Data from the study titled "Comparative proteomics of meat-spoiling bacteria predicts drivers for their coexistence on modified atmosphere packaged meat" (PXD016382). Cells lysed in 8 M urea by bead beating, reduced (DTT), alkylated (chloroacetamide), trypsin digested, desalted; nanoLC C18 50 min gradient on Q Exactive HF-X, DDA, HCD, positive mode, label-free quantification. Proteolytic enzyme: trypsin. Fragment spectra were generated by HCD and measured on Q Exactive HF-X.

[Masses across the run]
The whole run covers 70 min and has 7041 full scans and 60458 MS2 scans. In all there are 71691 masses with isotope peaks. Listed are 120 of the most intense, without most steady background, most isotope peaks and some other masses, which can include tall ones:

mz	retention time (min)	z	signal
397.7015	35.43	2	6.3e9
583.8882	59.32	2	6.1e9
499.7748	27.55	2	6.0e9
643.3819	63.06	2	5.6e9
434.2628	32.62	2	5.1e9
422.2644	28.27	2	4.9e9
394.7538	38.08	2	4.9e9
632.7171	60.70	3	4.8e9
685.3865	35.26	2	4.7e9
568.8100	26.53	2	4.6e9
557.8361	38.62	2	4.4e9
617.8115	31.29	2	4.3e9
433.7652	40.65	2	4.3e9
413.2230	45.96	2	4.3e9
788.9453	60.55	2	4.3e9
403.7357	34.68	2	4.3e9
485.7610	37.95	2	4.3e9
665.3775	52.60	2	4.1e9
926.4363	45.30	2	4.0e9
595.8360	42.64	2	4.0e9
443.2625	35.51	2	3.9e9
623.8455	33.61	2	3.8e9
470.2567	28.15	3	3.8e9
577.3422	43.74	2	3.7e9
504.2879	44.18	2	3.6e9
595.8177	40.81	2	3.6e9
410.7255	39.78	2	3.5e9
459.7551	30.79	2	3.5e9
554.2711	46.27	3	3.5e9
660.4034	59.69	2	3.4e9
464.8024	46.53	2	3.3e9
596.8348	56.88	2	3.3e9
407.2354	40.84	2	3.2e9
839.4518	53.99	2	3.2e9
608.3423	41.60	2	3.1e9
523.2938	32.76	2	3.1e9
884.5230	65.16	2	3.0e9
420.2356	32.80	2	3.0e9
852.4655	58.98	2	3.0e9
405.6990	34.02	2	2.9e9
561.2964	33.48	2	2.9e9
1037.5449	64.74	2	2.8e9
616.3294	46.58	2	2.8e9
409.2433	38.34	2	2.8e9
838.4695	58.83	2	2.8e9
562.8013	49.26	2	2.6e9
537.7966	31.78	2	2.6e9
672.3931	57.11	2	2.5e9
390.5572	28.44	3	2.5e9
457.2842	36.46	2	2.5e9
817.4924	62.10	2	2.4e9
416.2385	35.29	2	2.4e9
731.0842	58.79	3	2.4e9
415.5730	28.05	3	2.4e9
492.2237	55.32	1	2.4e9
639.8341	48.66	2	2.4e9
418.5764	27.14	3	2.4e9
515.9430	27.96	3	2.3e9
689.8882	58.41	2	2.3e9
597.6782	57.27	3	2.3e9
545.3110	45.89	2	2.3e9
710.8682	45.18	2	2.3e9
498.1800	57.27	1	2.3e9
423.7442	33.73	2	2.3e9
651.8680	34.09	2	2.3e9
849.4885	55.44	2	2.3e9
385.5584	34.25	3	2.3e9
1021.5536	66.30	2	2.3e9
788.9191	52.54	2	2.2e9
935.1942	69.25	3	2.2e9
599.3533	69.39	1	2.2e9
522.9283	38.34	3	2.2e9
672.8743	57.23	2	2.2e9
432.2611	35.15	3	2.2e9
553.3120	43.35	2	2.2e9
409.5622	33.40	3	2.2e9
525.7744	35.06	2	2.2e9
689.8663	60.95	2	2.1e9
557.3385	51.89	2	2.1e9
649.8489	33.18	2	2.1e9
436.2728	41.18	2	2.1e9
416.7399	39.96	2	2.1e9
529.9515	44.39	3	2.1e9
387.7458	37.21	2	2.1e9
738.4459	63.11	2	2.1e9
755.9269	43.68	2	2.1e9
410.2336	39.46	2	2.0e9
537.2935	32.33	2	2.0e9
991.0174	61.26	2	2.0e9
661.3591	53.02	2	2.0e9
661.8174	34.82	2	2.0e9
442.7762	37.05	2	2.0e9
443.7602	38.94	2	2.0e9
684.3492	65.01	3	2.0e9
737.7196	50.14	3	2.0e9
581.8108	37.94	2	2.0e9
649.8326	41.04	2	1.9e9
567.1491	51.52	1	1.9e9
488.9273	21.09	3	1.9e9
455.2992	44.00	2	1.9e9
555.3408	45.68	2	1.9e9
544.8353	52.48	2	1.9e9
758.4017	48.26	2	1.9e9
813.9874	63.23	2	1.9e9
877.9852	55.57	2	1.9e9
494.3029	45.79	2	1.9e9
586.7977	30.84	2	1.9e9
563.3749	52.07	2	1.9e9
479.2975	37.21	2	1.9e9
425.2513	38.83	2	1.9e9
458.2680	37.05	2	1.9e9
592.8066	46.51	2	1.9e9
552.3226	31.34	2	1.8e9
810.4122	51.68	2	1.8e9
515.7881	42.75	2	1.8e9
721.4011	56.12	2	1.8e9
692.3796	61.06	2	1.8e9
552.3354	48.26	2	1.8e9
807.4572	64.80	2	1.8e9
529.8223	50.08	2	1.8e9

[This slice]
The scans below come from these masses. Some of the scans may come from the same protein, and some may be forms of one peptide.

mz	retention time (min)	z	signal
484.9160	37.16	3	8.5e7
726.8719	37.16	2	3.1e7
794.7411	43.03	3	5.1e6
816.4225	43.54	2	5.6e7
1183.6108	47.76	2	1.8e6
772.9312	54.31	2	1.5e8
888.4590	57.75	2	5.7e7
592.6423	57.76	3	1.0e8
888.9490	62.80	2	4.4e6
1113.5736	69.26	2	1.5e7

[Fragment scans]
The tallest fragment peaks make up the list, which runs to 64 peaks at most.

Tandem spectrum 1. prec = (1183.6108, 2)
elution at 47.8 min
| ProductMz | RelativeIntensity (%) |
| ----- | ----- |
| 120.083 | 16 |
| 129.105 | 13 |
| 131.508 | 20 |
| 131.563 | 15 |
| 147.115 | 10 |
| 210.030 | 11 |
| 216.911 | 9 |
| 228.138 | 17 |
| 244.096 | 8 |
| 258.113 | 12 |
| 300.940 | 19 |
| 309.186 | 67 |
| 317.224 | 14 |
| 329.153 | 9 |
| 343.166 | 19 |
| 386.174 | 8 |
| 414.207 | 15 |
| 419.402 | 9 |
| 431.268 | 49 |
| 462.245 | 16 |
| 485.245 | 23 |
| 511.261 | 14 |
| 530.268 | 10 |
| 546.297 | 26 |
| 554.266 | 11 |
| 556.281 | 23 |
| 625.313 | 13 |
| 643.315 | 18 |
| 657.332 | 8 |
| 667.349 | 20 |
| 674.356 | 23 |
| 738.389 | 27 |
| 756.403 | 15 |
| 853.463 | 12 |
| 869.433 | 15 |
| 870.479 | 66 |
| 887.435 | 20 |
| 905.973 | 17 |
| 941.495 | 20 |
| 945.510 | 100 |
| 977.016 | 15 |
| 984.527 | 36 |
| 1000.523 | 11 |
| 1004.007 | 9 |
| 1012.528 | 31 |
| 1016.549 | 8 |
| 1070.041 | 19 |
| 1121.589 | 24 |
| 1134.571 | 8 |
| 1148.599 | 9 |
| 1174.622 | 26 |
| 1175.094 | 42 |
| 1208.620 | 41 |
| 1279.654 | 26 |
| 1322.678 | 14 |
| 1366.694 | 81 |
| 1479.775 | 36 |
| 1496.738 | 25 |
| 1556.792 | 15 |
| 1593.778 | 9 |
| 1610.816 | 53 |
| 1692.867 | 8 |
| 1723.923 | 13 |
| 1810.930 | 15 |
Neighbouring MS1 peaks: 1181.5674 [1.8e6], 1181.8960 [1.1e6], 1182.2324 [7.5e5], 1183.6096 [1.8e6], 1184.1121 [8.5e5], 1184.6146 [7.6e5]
Peptide: VQDAAASIMISASHNPVQDNGIK
Match probability: 99%
Fragment assignments: 129.105 -> y1-18, 147.115 -> y1, 228.138 -> b2, 244.096 -> int(QD), 258.113 -> int(DAA), 317.224 -> y3, 329.153 -> int(DAAA), 343.166 -> b3, 386.174 -> int(QDAA), 414.207 -> b4, 431.268 -> y4, 485.245 -> b5, 546.297 -> y5, 554.266 -> int(PVQDN), 556.281 -> b6, 625.313 -> b7-18, 643.315 -> b7, 657.332 -> y6-17, 674.356 -> y6, 738.389 -> b8-18, 756.403 -> b8, 853.463 -> y8-17, 869.433 -> b9-18, 870.479 -> y8, 887.435 -> b9, 905.973 -> y17^2, 941.495 -> y18^2, 977.016 -> y19^2, 984.527 -> y9, 1000.523 -> b10, 1004.007 -> y20-17^2, 1012.528 -> y20^2, 1070.041 -> y21^2, 1121.589 -> y10, 1175.094 -> parent-17^2, 1208.620 -> y11, 1279.654 -> y12, 1366.694 -> y13, 1479.775 -> y14, 1496.738 -> b15, 1593.778 -> b16, 1610.816 -> y15, 1692.867 -> b17, 1723.923 -> y16, 1810.930 -> y17

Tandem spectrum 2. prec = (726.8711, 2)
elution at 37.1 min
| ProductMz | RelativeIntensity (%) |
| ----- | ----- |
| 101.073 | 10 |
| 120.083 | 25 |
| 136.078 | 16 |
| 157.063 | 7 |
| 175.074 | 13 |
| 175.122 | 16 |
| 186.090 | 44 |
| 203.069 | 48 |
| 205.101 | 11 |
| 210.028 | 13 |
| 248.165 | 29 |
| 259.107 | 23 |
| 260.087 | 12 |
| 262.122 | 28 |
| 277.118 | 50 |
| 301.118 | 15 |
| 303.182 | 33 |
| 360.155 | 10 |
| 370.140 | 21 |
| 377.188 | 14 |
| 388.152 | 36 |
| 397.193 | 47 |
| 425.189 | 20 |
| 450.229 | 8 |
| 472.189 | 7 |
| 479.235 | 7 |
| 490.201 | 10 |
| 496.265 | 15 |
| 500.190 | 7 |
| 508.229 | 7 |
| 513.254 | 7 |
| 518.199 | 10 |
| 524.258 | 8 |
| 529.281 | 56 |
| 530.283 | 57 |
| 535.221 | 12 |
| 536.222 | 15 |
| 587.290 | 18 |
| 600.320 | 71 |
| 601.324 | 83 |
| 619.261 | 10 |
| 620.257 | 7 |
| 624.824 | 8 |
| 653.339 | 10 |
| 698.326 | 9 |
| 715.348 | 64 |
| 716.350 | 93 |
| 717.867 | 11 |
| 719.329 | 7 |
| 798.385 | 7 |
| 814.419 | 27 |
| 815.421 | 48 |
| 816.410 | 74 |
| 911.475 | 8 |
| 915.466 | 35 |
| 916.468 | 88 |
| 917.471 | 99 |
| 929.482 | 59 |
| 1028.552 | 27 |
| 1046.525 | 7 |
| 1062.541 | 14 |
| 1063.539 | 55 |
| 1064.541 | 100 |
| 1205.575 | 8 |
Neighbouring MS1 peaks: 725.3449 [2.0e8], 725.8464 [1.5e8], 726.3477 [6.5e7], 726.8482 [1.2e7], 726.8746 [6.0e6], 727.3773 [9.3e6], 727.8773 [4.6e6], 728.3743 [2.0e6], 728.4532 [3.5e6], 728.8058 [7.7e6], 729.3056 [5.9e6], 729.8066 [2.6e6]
Peptide: FGGYVLTQHSDTK
Match probability: 99%
Fragment assignments: 101.073 -> immonium Q, 120.083 -> immonium F, 136.078 -> immonium Y, 205.101 -> b2, 248.165 -> y2, 262.122 -> b3, 397.193 -> a4, 425.189 -> b4, 450.229 -> y4, 496.265 -> a5, 524.258 -> b5, 587.290 -> y5, 624.824 -> y11^2, 653.339 -> y12^2, 698.326 -> y6-17, 715.348 -> y6, 717.867 -> parent-18^2, 798.385 -> y7-18, 911.475 -> y8-18, 929.482 -> y8, 1028.552 -> y9, 1205.575 -> b11
Further peaks fit a co-eluting peptide: SDGQFTVDAPEQR, charge 2, m/z 725.34; its peaks: 175.122 -> y1, 203.069 -> b2, 303.182 -> y2, 388.152 -> b4, 529.281 -> y4, 535.221 -> b5, 600.320 -> y5, 814.419 -> y7, 915.466 -> y8, 1062.541 -> y9

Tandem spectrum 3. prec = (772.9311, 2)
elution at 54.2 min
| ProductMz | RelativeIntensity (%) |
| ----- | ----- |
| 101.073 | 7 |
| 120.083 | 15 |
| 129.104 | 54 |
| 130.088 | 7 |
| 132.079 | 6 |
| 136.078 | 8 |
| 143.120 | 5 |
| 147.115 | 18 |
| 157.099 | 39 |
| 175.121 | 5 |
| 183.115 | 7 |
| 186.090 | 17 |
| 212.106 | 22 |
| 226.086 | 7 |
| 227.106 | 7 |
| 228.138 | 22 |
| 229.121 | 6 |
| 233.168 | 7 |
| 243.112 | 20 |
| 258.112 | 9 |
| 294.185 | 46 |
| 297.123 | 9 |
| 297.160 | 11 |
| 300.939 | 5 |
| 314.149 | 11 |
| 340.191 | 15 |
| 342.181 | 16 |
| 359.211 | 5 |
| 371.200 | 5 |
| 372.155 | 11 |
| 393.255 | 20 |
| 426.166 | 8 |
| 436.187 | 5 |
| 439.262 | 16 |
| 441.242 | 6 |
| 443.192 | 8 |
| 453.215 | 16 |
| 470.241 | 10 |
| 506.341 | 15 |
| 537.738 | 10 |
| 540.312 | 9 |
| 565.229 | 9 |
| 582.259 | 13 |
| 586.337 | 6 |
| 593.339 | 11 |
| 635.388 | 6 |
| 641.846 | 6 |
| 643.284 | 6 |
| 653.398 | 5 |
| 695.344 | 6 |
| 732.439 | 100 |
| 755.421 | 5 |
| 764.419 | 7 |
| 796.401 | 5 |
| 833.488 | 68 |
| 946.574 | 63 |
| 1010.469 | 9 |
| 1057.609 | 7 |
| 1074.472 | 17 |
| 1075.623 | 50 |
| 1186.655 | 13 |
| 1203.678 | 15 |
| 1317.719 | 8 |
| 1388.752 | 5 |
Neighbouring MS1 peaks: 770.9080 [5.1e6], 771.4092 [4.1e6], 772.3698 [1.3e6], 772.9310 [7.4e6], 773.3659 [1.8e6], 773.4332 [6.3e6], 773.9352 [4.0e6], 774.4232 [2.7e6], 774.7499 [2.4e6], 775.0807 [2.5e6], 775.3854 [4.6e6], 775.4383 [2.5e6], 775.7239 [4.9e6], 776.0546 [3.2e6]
Peptide: GVANQELTPELVFK
Match probability: 99%
Fragment assignments: 101.073 -> immonium Q, 120.083 -> immonium F, 129.104 -> a2, 130.088 -> y1-17, 147.115 -> y1, 157.099 -> b2, 186.090 -> int(AN), 227.106 -> int(PE), 228.138 -> b3, 243.112 -> int(NQ), 258.112 -> int(QE), 294.185 -> y2, 314.149 -> int(ANQ), 340.191 -> int(PEL), 342.181 -> b4, 371.200 -> int(QEL), 372.155 -> int(NQE), 393.255 -> y3, 439.262 -> int(PELV), 441.242 -> int(ELTP), 443.192 -> int(ANQE), 453.215 -> b5-17, 470.241 -> b5, 506.341 -> y4, 582.259 -> b6-17, 593.339 -> y10-18^2, 635.388 -> y5, 695.344 -> b7-17, 732.439 -> y6, 764.419 -> parent-17^2, 796.401 -> b8-17, 833.488 -> y7, 946.574 -> y8, 1057.609 -> y9-18, 1075.623 -> y9, 1186.655 -> y10-17, 1203.678 -> y10, 1317.719 -> y11, 1388.752 -> y12

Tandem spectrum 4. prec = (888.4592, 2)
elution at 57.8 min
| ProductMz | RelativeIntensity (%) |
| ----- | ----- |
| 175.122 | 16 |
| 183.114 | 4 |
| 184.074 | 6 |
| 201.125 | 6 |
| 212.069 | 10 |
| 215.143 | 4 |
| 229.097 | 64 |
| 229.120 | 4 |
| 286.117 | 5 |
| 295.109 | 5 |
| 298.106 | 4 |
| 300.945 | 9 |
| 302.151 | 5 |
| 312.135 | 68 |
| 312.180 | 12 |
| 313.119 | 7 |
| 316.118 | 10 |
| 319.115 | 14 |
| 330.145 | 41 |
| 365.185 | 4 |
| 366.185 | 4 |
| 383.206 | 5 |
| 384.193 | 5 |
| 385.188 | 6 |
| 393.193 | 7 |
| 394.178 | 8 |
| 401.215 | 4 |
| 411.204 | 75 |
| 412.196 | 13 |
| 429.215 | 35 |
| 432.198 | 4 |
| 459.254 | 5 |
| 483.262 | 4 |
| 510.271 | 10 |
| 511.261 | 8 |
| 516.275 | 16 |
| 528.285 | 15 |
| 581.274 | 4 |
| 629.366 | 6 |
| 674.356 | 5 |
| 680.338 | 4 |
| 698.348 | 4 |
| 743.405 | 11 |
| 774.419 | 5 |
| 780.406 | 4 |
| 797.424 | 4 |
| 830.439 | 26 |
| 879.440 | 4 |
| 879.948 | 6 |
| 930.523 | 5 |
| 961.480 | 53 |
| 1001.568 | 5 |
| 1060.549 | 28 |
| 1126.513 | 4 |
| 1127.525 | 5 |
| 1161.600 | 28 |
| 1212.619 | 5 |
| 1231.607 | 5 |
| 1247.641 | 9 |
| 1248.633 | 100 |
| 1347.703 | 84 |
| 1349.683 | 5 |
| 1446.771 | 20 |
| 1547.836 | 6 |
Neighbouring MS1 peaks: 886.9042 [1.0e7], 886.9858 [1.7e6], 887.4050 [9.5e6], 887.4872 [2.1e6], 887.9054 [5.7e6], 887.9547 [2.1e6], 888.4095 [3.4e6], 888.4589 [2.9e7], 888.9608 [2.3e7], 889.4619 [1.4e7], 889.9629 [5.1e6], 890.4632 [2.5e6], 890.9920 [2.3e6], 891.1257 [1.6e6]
Peptide: NNTVVSTVMSNLGFHR
Match probability: 99%
Fragment assignments: 175.122 -> y1, 183.114 -> int(TV-18), 201.125 -> int(TV), 212.069 -> b2-17, 229.097 -> b2, 302.151 -> a3, 312.135 -> b3-18, 312.180 -> y2, 313.119 -> b3-17, 330.145 -> b3, 411.204 -> b4-18, 429.215 -> b4, 432.198 -> int(VMSN), 459.254 -> y3, 510.271 -> b5-18, 511.261 -> b5-17, 516.275 -> y4, 528.285 -> b5, 629.366 -> y5, 674.356 -> y12^2, 743.405 -> y6, 774.419 -> y14^2, 797.424 -> b8-18, 830.439 -> y7, 879.948 -> parent-17^2, 961.480 -> y8, 1060.549 -> y9, 1161.600 -> y10, 1231.607 -> y11-17, 1248.633 -> y11, 1347.703 -> y12, 1446.771 -> y13

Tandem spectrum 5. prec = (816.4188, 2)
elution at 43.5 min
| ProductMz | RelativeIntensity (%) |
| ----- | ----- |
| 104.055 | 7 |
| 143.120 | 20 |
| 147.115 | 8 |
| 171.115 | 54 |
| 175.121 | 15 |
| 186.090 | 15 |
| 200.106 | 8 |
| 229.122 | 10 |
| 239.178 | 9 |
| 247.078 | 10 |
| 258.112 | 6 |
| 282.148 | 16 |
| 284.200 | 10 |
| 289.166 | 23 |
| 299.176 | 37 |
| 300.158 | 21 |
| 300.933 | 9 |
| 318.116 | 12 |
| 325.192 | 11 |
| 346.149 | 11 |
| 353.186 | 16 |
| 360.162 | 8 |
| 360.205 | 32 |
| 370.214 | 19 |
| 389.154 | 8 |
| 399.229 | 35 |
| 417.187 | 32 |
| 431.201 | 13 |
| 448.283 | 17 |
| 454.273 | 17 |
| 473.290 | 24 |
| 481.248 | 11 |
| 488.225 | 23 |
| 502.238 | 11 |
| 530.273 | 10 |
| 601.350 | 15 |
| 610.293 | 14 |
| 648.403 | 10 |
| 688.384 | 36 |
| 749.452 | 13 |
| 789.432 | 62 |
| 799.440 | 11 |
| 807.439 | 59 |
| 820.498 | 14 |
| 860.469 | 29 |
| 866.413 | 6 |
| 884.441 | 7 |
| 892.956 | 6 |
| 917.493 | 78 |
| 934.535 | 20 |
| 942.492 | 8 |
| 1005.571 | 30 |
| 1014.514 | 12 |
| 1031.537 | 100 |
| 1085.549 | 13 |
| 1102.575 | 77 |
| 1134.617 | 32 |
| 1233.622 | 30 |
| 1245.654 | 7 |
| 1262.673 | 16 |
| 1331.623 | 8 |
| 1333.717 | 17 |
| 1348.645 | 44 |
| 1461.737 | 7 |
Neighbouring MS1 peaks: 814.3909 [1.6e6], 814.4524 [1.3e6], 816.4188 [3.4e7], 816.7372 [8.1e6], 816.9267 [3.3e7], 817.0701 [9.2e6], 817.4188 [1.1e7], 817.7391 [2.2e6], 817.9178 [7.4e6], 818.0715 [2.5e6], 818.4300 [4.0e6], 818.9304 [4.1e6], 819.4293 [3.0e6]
Peptide: VAIDMANGATSQLANR
Match probability: 90%
Fragment assignments: 104.055 -> immonium M, 143.120 -> a2, 171.115 -> b2, 175.121 -> y1, 229.122 -> int(ID), 247.078 -> int(DM), 284.200 -> b3, 289.166 -> y2, 300.158 -> int(AID), 318.116 -> int(DMA), 360.162 -> int(IDM), 360.205 -> y3, 399.229 -> b4, 431.201 -> int(AIDM), 473.290 -> y4, 530.273 -> b5, 601.350 -> y5, 688.384 -> y6, 789.432 -> y7, 860.469 -> y8, 917.493 -> y9, 1014.514 -> y10-17, 1031.537 -> y10, 1085.549 -> y11-17, 1102.575 -> y11, 1233.622 -> y12, 1331.623 -> y13-17, 1348.645 -> y13, 1461.737 -> y14
Further peaks fit a co-eluting peptide: QGLAQEANATSISTLK, charge 2, m/z 816.45; its peaks: 147.115 -> y1, 186.090 -> b2, 299.176 -> b3, 370.214 -> b4, 448.283 -> y4, 648.403 -> y6, 749.452 -> y7, 934.535 -> y9, 1005.571 -> y10, 1134.617 -> y11, 1262.673 -> y12, 1333.717 -> y13

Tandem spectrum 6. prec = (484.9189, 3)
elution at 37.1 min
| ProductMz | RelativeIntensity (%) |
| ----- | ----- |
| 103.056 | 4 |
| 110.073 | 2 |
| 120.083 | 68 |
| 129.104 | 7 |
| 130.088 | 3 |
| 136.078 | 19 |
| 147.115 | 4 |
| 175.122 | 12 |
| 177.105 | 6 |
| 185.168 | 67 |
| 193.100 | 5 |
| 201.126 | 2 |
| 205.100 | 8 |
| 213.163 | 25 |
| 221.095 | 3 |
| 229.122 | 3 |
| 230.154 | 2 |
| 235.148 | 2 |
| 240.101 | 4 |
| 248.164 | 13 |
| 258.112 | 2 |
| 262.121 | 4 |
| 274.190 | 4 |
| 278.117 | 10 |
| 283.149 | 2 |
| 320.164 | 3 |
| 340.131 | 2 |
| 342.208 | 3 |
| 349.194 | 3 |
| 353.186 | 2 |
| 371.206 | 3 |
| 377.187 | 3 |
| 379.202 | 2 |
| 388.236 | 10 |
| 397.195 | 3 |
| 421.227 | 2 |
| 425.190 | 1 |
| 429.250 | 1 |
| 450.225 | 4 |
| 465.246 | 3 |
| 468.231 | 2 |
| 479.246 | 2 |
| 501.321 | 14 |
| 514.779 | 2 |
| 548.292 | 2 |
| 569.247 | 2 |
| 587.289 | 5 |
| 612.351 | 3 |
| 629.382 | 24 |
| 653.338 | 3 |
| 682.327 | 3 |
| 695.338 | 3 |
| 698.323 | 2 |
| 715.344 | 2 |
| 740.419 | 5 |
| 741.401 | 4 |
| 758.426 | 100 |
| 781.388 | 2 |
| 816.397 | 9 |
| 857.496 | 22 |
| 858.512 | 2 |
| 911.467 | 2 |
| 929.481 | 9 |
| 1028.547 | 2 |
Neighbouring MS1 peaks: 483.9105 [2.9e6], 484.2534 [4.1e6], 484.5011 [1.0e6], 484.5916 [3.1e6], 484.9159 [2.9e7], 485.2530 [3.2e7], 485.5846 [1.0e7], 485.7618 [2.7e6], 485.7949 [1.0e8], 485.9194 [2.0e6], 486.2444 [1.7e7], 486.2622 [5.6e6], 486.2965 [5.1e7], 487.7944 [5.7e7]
Same neutral mass as scan 2, at another charge and at about the same time. The peaks in common include scan 2's b4, y2, y4, y5, y6, y8, y9 and y12^2.
Peptide: FGGYVLTQHSDTK
Match probability: 90%
Fragment assignments: 110.073 -> immonium H, 120.083 -> immonium F, 129.104 -> y1-18, 130.088 -> y1-17, 136.078 -> immonium Y, 147.115 -> y1, 177.105 -> a2, 205.100 -> b2, 230.154 -> y2-18, 248.164 -> y2, 262.121 -> b3, 278.117 -> int(GGY), 320.164 -> int(GYV), 340.131 -> int(HSD), 377.187 -> int(GGYV), 397.195 -> a4, 425.190 -> b4, 450.225 -> y4, 465.246 -> y8^2, 479.246 -> parent-17^3, 514.779 -> y9^2, 587.289 -> y5, 653.338 -> y12^2, 698.323 -> y6-17, 715.344 -> y6, 816.397 -> y7, 911.467 -> y8-18, 929.481 -> y8, 1028.547 -> y9
Further peaks fit a co-eluting peptide: IVEQLNVR, charge 2, m/z 485.80; its peaks: 175.122 -> y1, 213.163 -> b2, 274.190 -> y2, 342.208 -> b3, 388.236 -> y3, 501.321 -> y4, 629.382 -> y5, 758.426 -> y6, 857.496 -> y7

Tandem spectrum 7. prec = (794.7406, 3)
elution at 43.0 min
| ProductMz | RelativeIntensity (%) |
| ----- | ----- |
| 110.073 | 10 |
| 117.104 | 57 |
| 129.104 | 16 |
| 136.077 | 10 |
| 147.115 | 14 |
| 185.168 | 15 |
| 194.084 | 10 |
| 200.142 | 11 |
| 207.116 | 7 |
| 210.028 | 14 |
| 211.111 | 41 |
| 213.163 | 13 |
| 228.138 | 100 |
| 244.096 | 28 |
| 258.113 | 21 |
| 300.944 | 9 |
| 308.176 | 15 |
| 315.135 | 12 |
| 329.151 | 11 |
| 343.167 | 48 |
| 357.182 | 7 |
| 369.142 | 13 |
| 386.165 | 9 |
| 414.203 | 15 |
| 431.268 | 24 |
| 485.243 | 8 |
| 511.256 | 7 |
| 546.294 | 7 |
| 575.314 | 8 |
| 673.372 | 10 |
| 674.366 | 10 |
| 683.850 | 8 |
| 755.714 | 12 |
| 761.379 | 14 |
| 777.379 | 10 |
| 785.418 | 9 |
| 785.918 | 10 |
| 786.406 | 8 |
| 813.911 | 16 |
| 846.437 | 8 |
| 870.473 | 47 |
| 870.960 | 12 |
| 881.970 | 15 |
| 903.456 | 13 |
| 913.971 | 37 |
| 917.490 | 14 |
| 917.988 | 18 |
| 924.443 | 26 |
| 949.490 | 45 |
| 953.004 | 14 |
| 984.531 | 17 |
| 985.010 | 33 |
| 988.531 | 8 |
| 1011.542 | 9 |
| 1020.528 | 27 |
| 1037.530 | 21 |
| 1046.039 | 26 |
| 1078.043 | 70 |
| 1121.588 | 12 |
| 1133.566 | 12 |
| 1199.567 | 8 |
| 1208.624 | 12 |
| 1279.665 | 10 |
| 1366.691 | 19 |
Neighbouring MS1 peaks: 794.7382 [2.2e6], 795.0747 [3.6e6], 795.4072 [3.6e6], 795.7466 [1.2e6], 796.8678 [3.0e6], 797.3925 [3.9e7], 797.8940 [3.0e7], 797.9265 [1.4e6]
Against scan 1, the neutral mass is about 15.99 Da heavier. The peaks in common include scan 1's y4, y5, y8, y9, y10, y11, y12 and y13. Moved by the same mass, divided by the ion's charge: scan 1's y17^2 to 913.971, y18^2 to 949.490, y19^2 to 985.010, y20^2 to 1020.528, y21^2 to 1078.043.
Peptide: VQDAAASIM[+15.9949]ISASHNPVQDNGIK
Match probability: 99%
Fragment assignments: 110.073 -> immonium H, 129.104 -> y1-18, 147.115 -> y1, 200.142 -> a2, 211.111 -> b2-17, 228.138 -> b2, 244.096 -> int(QD), 258.113 -> int(DAA), 315.135 -> int(QDA), 329.151 -> int(DAAA), 343.167 -> b3, 414.203 -> b4, 431.268 -> y4, 485.243 -> b5, 546.294 -> y5, 683.850 -> y13^2, 813.911 -> y15^2, 870.473 -> y8, 881.970 -> y17-64^2, 913.971 -> y17^2, 917.490 -> y18-64^2, 917.988 -> y18-64^2+i, 949.490 -> y18^2, 953.004 -> y19-64^2, 984.531 -> y9, 985.010 -> y19^2, 988.531 -> y20-64^2, 1020.528 -> y20^2, 1046.039 -> y21-64^2, 1078.043 -> y21^2, 1121.588 -> y10, 1133.566 -> y22-17^2, 1208.624 -> y11, 1279.665 -> y12, 1366.691 -> y13
Further peaks fit a co-eluting peptide: IGHPIKEATPDSVIYADGEELK, charge 3, m/z 794.76; its peaks: 308.176 -> b3, 575.314 -> y5, 761.379 -> y7, 924.443 -> y8, 1037.530 -> y9

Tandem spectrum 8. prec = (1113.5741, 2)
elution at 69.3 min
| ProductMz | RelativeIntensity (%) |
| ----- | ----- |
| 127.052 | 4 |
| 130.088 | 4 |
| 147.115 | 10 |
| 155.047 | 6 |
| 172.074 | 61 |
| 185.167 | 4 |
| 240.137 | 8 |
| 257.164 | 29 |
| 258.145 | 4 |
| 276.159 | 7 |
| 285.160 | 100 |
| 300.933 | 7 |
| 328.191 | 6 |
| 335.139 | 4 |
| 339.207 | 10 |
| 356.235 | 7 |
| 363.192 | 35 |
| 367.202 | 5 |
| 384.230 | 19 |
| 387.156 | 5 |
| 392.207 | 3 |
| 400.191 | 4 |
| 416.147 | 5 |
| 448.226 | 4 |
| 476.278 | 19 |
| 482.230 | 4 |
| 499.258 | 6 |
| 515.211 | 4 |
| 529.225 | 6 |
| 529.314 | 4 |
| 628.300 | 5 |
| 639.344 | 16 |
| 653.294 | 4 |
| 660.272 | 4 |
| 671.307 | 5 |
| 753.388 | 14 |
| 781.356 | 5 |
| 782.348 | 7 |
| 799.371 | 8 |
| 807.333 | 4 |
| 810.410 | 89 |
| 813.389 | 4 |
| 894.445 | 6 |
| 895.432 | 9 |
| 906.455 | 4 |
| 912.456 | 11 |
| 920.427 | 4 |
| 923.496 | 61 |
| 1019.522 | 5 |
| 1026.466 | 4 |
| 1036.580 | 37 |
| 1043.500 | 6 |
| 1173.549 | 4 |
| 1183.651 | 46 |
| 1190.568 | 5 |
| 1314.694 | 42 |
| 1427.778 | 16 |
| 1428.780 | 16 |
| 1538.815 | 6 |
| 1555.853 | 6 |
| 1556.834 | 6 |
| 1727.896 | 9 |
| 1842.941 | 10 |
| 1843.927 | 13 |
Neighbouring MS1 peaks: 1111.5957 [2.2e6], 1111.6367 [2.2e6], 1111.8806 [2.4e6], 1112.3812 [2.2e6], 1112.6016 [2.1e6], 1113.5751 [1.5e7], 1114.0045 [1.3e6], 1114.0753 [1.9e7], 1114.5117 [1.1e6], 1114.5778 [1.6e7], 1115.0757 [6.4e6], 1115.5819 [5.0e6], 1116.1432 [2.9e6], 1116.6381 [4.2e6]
Peptide: GNIVDGDQLMFIIGNYLSEK
Match probability: 99%
Fragment assignments: 130.088 -> y1-17, 147.115 -> y1, 155.047 -> b2-17, 172.074 -> b2, 257.164 -> a3, 276.159 -> y2, 285.160 -> b3, 328.191 -> int(IVD), 335.139 -> int(GNY), 356.235 -> a4, 363.192 -> y3, 367.202 -> b4-17, 384.230 -> b4, 387.156 -> int(VDGD), 392.207 -> int(LMF), 416.147 -> int(DGDQ), 448.226 -> int(IGNY), 476.278 -> y4, 482.230 -> b5-17, 499.258 -> b5, 639.344 -> y5, 653.294 -> b7-18, 671.307 -> b7, 753.388 -> y6, 781.356 -> b8-18, 782.348 -> b8-17, 799.371 -> b8, 810.410 -> y7, 894.445 -> b9-18, 895.432 -> b9-17, 912.456 -> b9, 923.496 -> y8, 1019.522 -> y18-17^2, 1026.466 -> b10-17, 1036.580 -> y9, 1043.500 -> b10, 1173.549 -> b11-17, 1183.651 -> y10, 1190.568 -> b11, 1314.694 -> y11, 1427.778 -> y12, 1428.780 -> y12+i, 1538.815 -> y13-17, 1555.853 -> y13, 1727.896 -> y15

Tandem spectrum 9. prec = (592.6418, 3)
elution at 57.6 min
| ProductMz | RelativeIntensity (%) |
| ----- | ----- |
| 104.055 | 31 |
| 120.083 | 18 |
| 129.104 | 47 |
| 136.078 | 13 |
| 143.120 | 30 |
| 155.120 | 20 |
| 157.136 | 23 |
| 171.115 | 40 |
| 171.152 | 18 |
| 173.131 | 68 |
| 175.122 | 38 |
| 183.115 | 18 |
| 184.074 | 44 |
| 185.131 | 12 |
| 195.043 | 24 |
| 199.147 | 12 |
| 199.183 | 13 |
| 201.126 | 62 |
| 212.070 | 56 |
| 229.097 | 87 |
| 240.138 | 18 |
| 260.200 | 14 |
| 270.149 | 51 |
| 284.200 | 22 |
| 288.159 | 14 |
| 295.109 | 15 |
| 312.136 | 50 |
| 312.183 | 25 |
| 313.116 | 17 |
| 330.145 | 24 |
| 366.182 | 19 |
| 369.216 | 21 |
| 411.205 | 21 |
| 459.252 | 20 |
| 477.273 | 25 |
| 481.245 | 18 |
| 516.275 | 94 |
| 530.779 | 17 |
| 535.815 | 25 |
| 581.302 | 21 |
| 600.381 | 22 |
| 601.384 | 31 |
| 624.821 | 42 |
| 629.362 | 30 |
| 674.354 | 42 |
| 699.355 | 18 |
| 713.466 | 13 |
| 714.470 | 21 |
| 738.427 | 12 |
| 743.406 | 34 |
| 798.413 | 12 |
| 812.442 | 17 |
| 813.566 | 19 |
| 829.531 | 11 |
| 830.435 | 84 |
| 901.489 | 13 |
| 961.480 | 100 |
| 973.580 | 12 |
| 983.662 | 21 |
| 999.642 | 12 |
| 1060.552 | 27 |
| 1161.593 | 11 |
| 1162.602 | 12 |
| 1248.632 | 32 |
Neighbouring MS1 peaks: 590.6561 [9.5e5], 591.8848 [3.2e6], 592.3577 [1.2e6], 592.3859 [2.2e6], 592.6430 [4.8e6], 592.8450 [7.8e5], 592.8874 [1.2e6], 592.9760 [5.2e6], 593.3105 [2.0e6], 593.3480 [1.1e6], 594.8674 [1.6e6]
The same neutral mass as scan 4, at another charge and at about the same time. Recurring here: scan 4's y5, y6, y7, y8, y9, y10, y11 and y12^2.
Peptide: NNTVVSTVMSNLGFHR
Match probability: 99%
Fragment assignments: 104.055 -> immonium M, 120.083 -> immonium F, 143.120 -> int(LG-28), 171.115 -> int(LG), 171.152 -> int(VV-28), 173.131 -> int(TV-28), 175.122 -> y1, 183.115 -> int(TV-18), 199.147 -> int(VV), 201.126 -> int(TV), 212.070 -> b2-17, 229.097 -> b2, 270.149 -> int(VST-18), 288.159 -> int(VST), 312.136 -> b3-18, 312.183 -> y2, 313.116 -> b3-17, 330.145 -> b3, 411.205 -> b4-18, 459.252 -> y3, 481.245 -> y8^2, 516.275 -> y4, 530.779 -> y9^2, 581.302 -> y10^2, 624.821 -> y11^2, 629.362 -> y5, 674.354 -> y12^2, 743.406 -> y6, 798.413 -> b8-17, 830.435 -> y7, 961.480 -> y8, 1060.552 -> y9, 1161.593 -> y10, 1162.602 -> y10+i, 1248.632 -> y11

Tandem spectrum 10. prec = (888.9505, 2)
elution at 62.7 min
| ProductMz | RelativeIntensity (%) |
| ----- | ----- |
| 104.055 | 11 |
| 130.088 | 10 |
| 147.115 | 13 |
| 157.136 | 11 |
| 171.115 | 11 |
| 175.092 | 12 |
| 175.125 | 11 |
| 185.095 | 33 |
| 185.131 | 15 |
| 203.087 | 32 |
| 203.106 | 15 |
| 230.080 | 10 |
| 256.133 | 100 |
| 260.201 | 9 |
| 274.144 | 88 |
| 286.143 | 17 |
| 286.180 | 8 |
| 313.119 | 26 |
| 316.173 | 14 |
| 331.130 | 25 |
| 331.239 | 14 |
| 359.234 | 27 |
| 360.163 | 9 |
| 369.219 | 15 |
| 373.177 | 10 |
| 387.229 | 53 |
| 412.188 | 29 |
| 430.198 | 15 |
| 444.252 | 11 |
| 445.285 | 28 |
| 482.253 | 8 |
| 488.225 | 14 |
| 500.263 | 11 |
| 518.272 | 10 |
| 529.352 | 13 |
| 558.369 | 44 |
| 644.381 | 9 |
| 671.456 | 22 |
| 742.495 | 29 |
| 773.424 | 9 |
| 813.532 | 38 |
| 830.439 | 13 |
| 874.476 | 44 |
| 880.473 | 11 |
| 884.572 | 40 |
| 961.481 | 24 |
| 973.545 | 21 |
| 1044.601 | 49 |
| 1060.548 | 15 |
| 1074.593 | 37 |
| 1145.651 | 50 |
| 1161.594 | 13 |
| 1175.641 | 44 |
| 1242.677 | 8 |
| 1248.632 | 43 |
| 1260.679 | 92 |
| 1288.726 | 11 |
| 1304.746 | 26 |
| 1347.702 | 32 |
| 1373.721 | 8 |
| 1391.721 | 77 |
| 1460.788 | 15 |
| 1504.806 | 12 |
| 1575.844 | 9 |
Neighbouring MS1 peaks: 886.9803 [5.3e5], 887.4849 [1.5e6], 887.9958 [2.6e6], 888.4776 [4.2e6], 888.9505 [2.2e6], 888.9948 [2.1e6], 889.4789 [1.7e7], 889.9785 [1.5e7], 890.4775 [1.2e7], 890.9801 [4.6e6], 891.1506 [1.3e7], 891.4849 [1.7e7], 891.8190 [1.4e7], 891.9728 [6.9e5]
Against scan 4, this peptide measures about 0.98 Da heavier. Shared peaks include that scan's y7, y8, y9, y10, y11 and y12. Moved by the same mass: scan 4's b2 to 230.080, b3 to 331.130, b4 to 430.198.
Peptide: NN[+0.9840]TVVSTVMSNLGFHR
Match probability: 60%
Close rivals: N[+0.9840]NTVVSTVMSNLGFHR (35%)
The doubt is over which residue is modified.
Fragment assignments, assuming the first: 104.055 -> immonium M, 230.080 -> b2, 313.119 -> b3-18, 331.130 -> b3, 412.188 -> b4-18, 430.198 -> b4, 830.439 -> y7, 961.481 -> y8, 1060.548 -> y9, 1161.594 -> y10, 1248.632 -> y11, 1347.702 -> y12

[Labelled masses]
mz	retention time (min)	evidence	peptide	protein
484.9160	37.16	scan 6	FGGYVLTQHSDTK	glmM
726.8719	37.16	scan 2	FGGYVLTQHSDTK	glmM
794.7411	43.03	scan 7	VQDAAASIM[+15.9949]ISASHNPVQDNGIK	glmM
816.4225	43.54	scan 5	VAIDMANGATSQLANR	glmM
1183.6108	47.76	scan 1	VQDAAASIMISASHNPVQDNGIK	glmM
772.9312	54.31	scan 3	GVANQELTPELVFK	glmM
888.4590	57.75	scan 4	NNTVVSTVMSNLGFHR	glmM
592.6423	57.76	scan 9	NNTVVSTVMSNLGFHR	glmM
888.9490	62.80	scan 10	NN[+0.9840]TVVSTVMSNLGFHR (site uncertain)	glmM
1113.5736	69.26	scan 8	GNIVDGDQLMFIIGNYLSEK	glmM

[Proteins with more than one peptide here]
- Scans 1, 2, 3, 4, 5, 6, 7, 8, 9 and 10: 6 peptides of Phosphoglucosamine mutase (glmM, A0A1D2JTH2). These scans cover residues 12-25, 29-41, 90-112, 178-193, 255-274 and 279-294 of its 449 residues.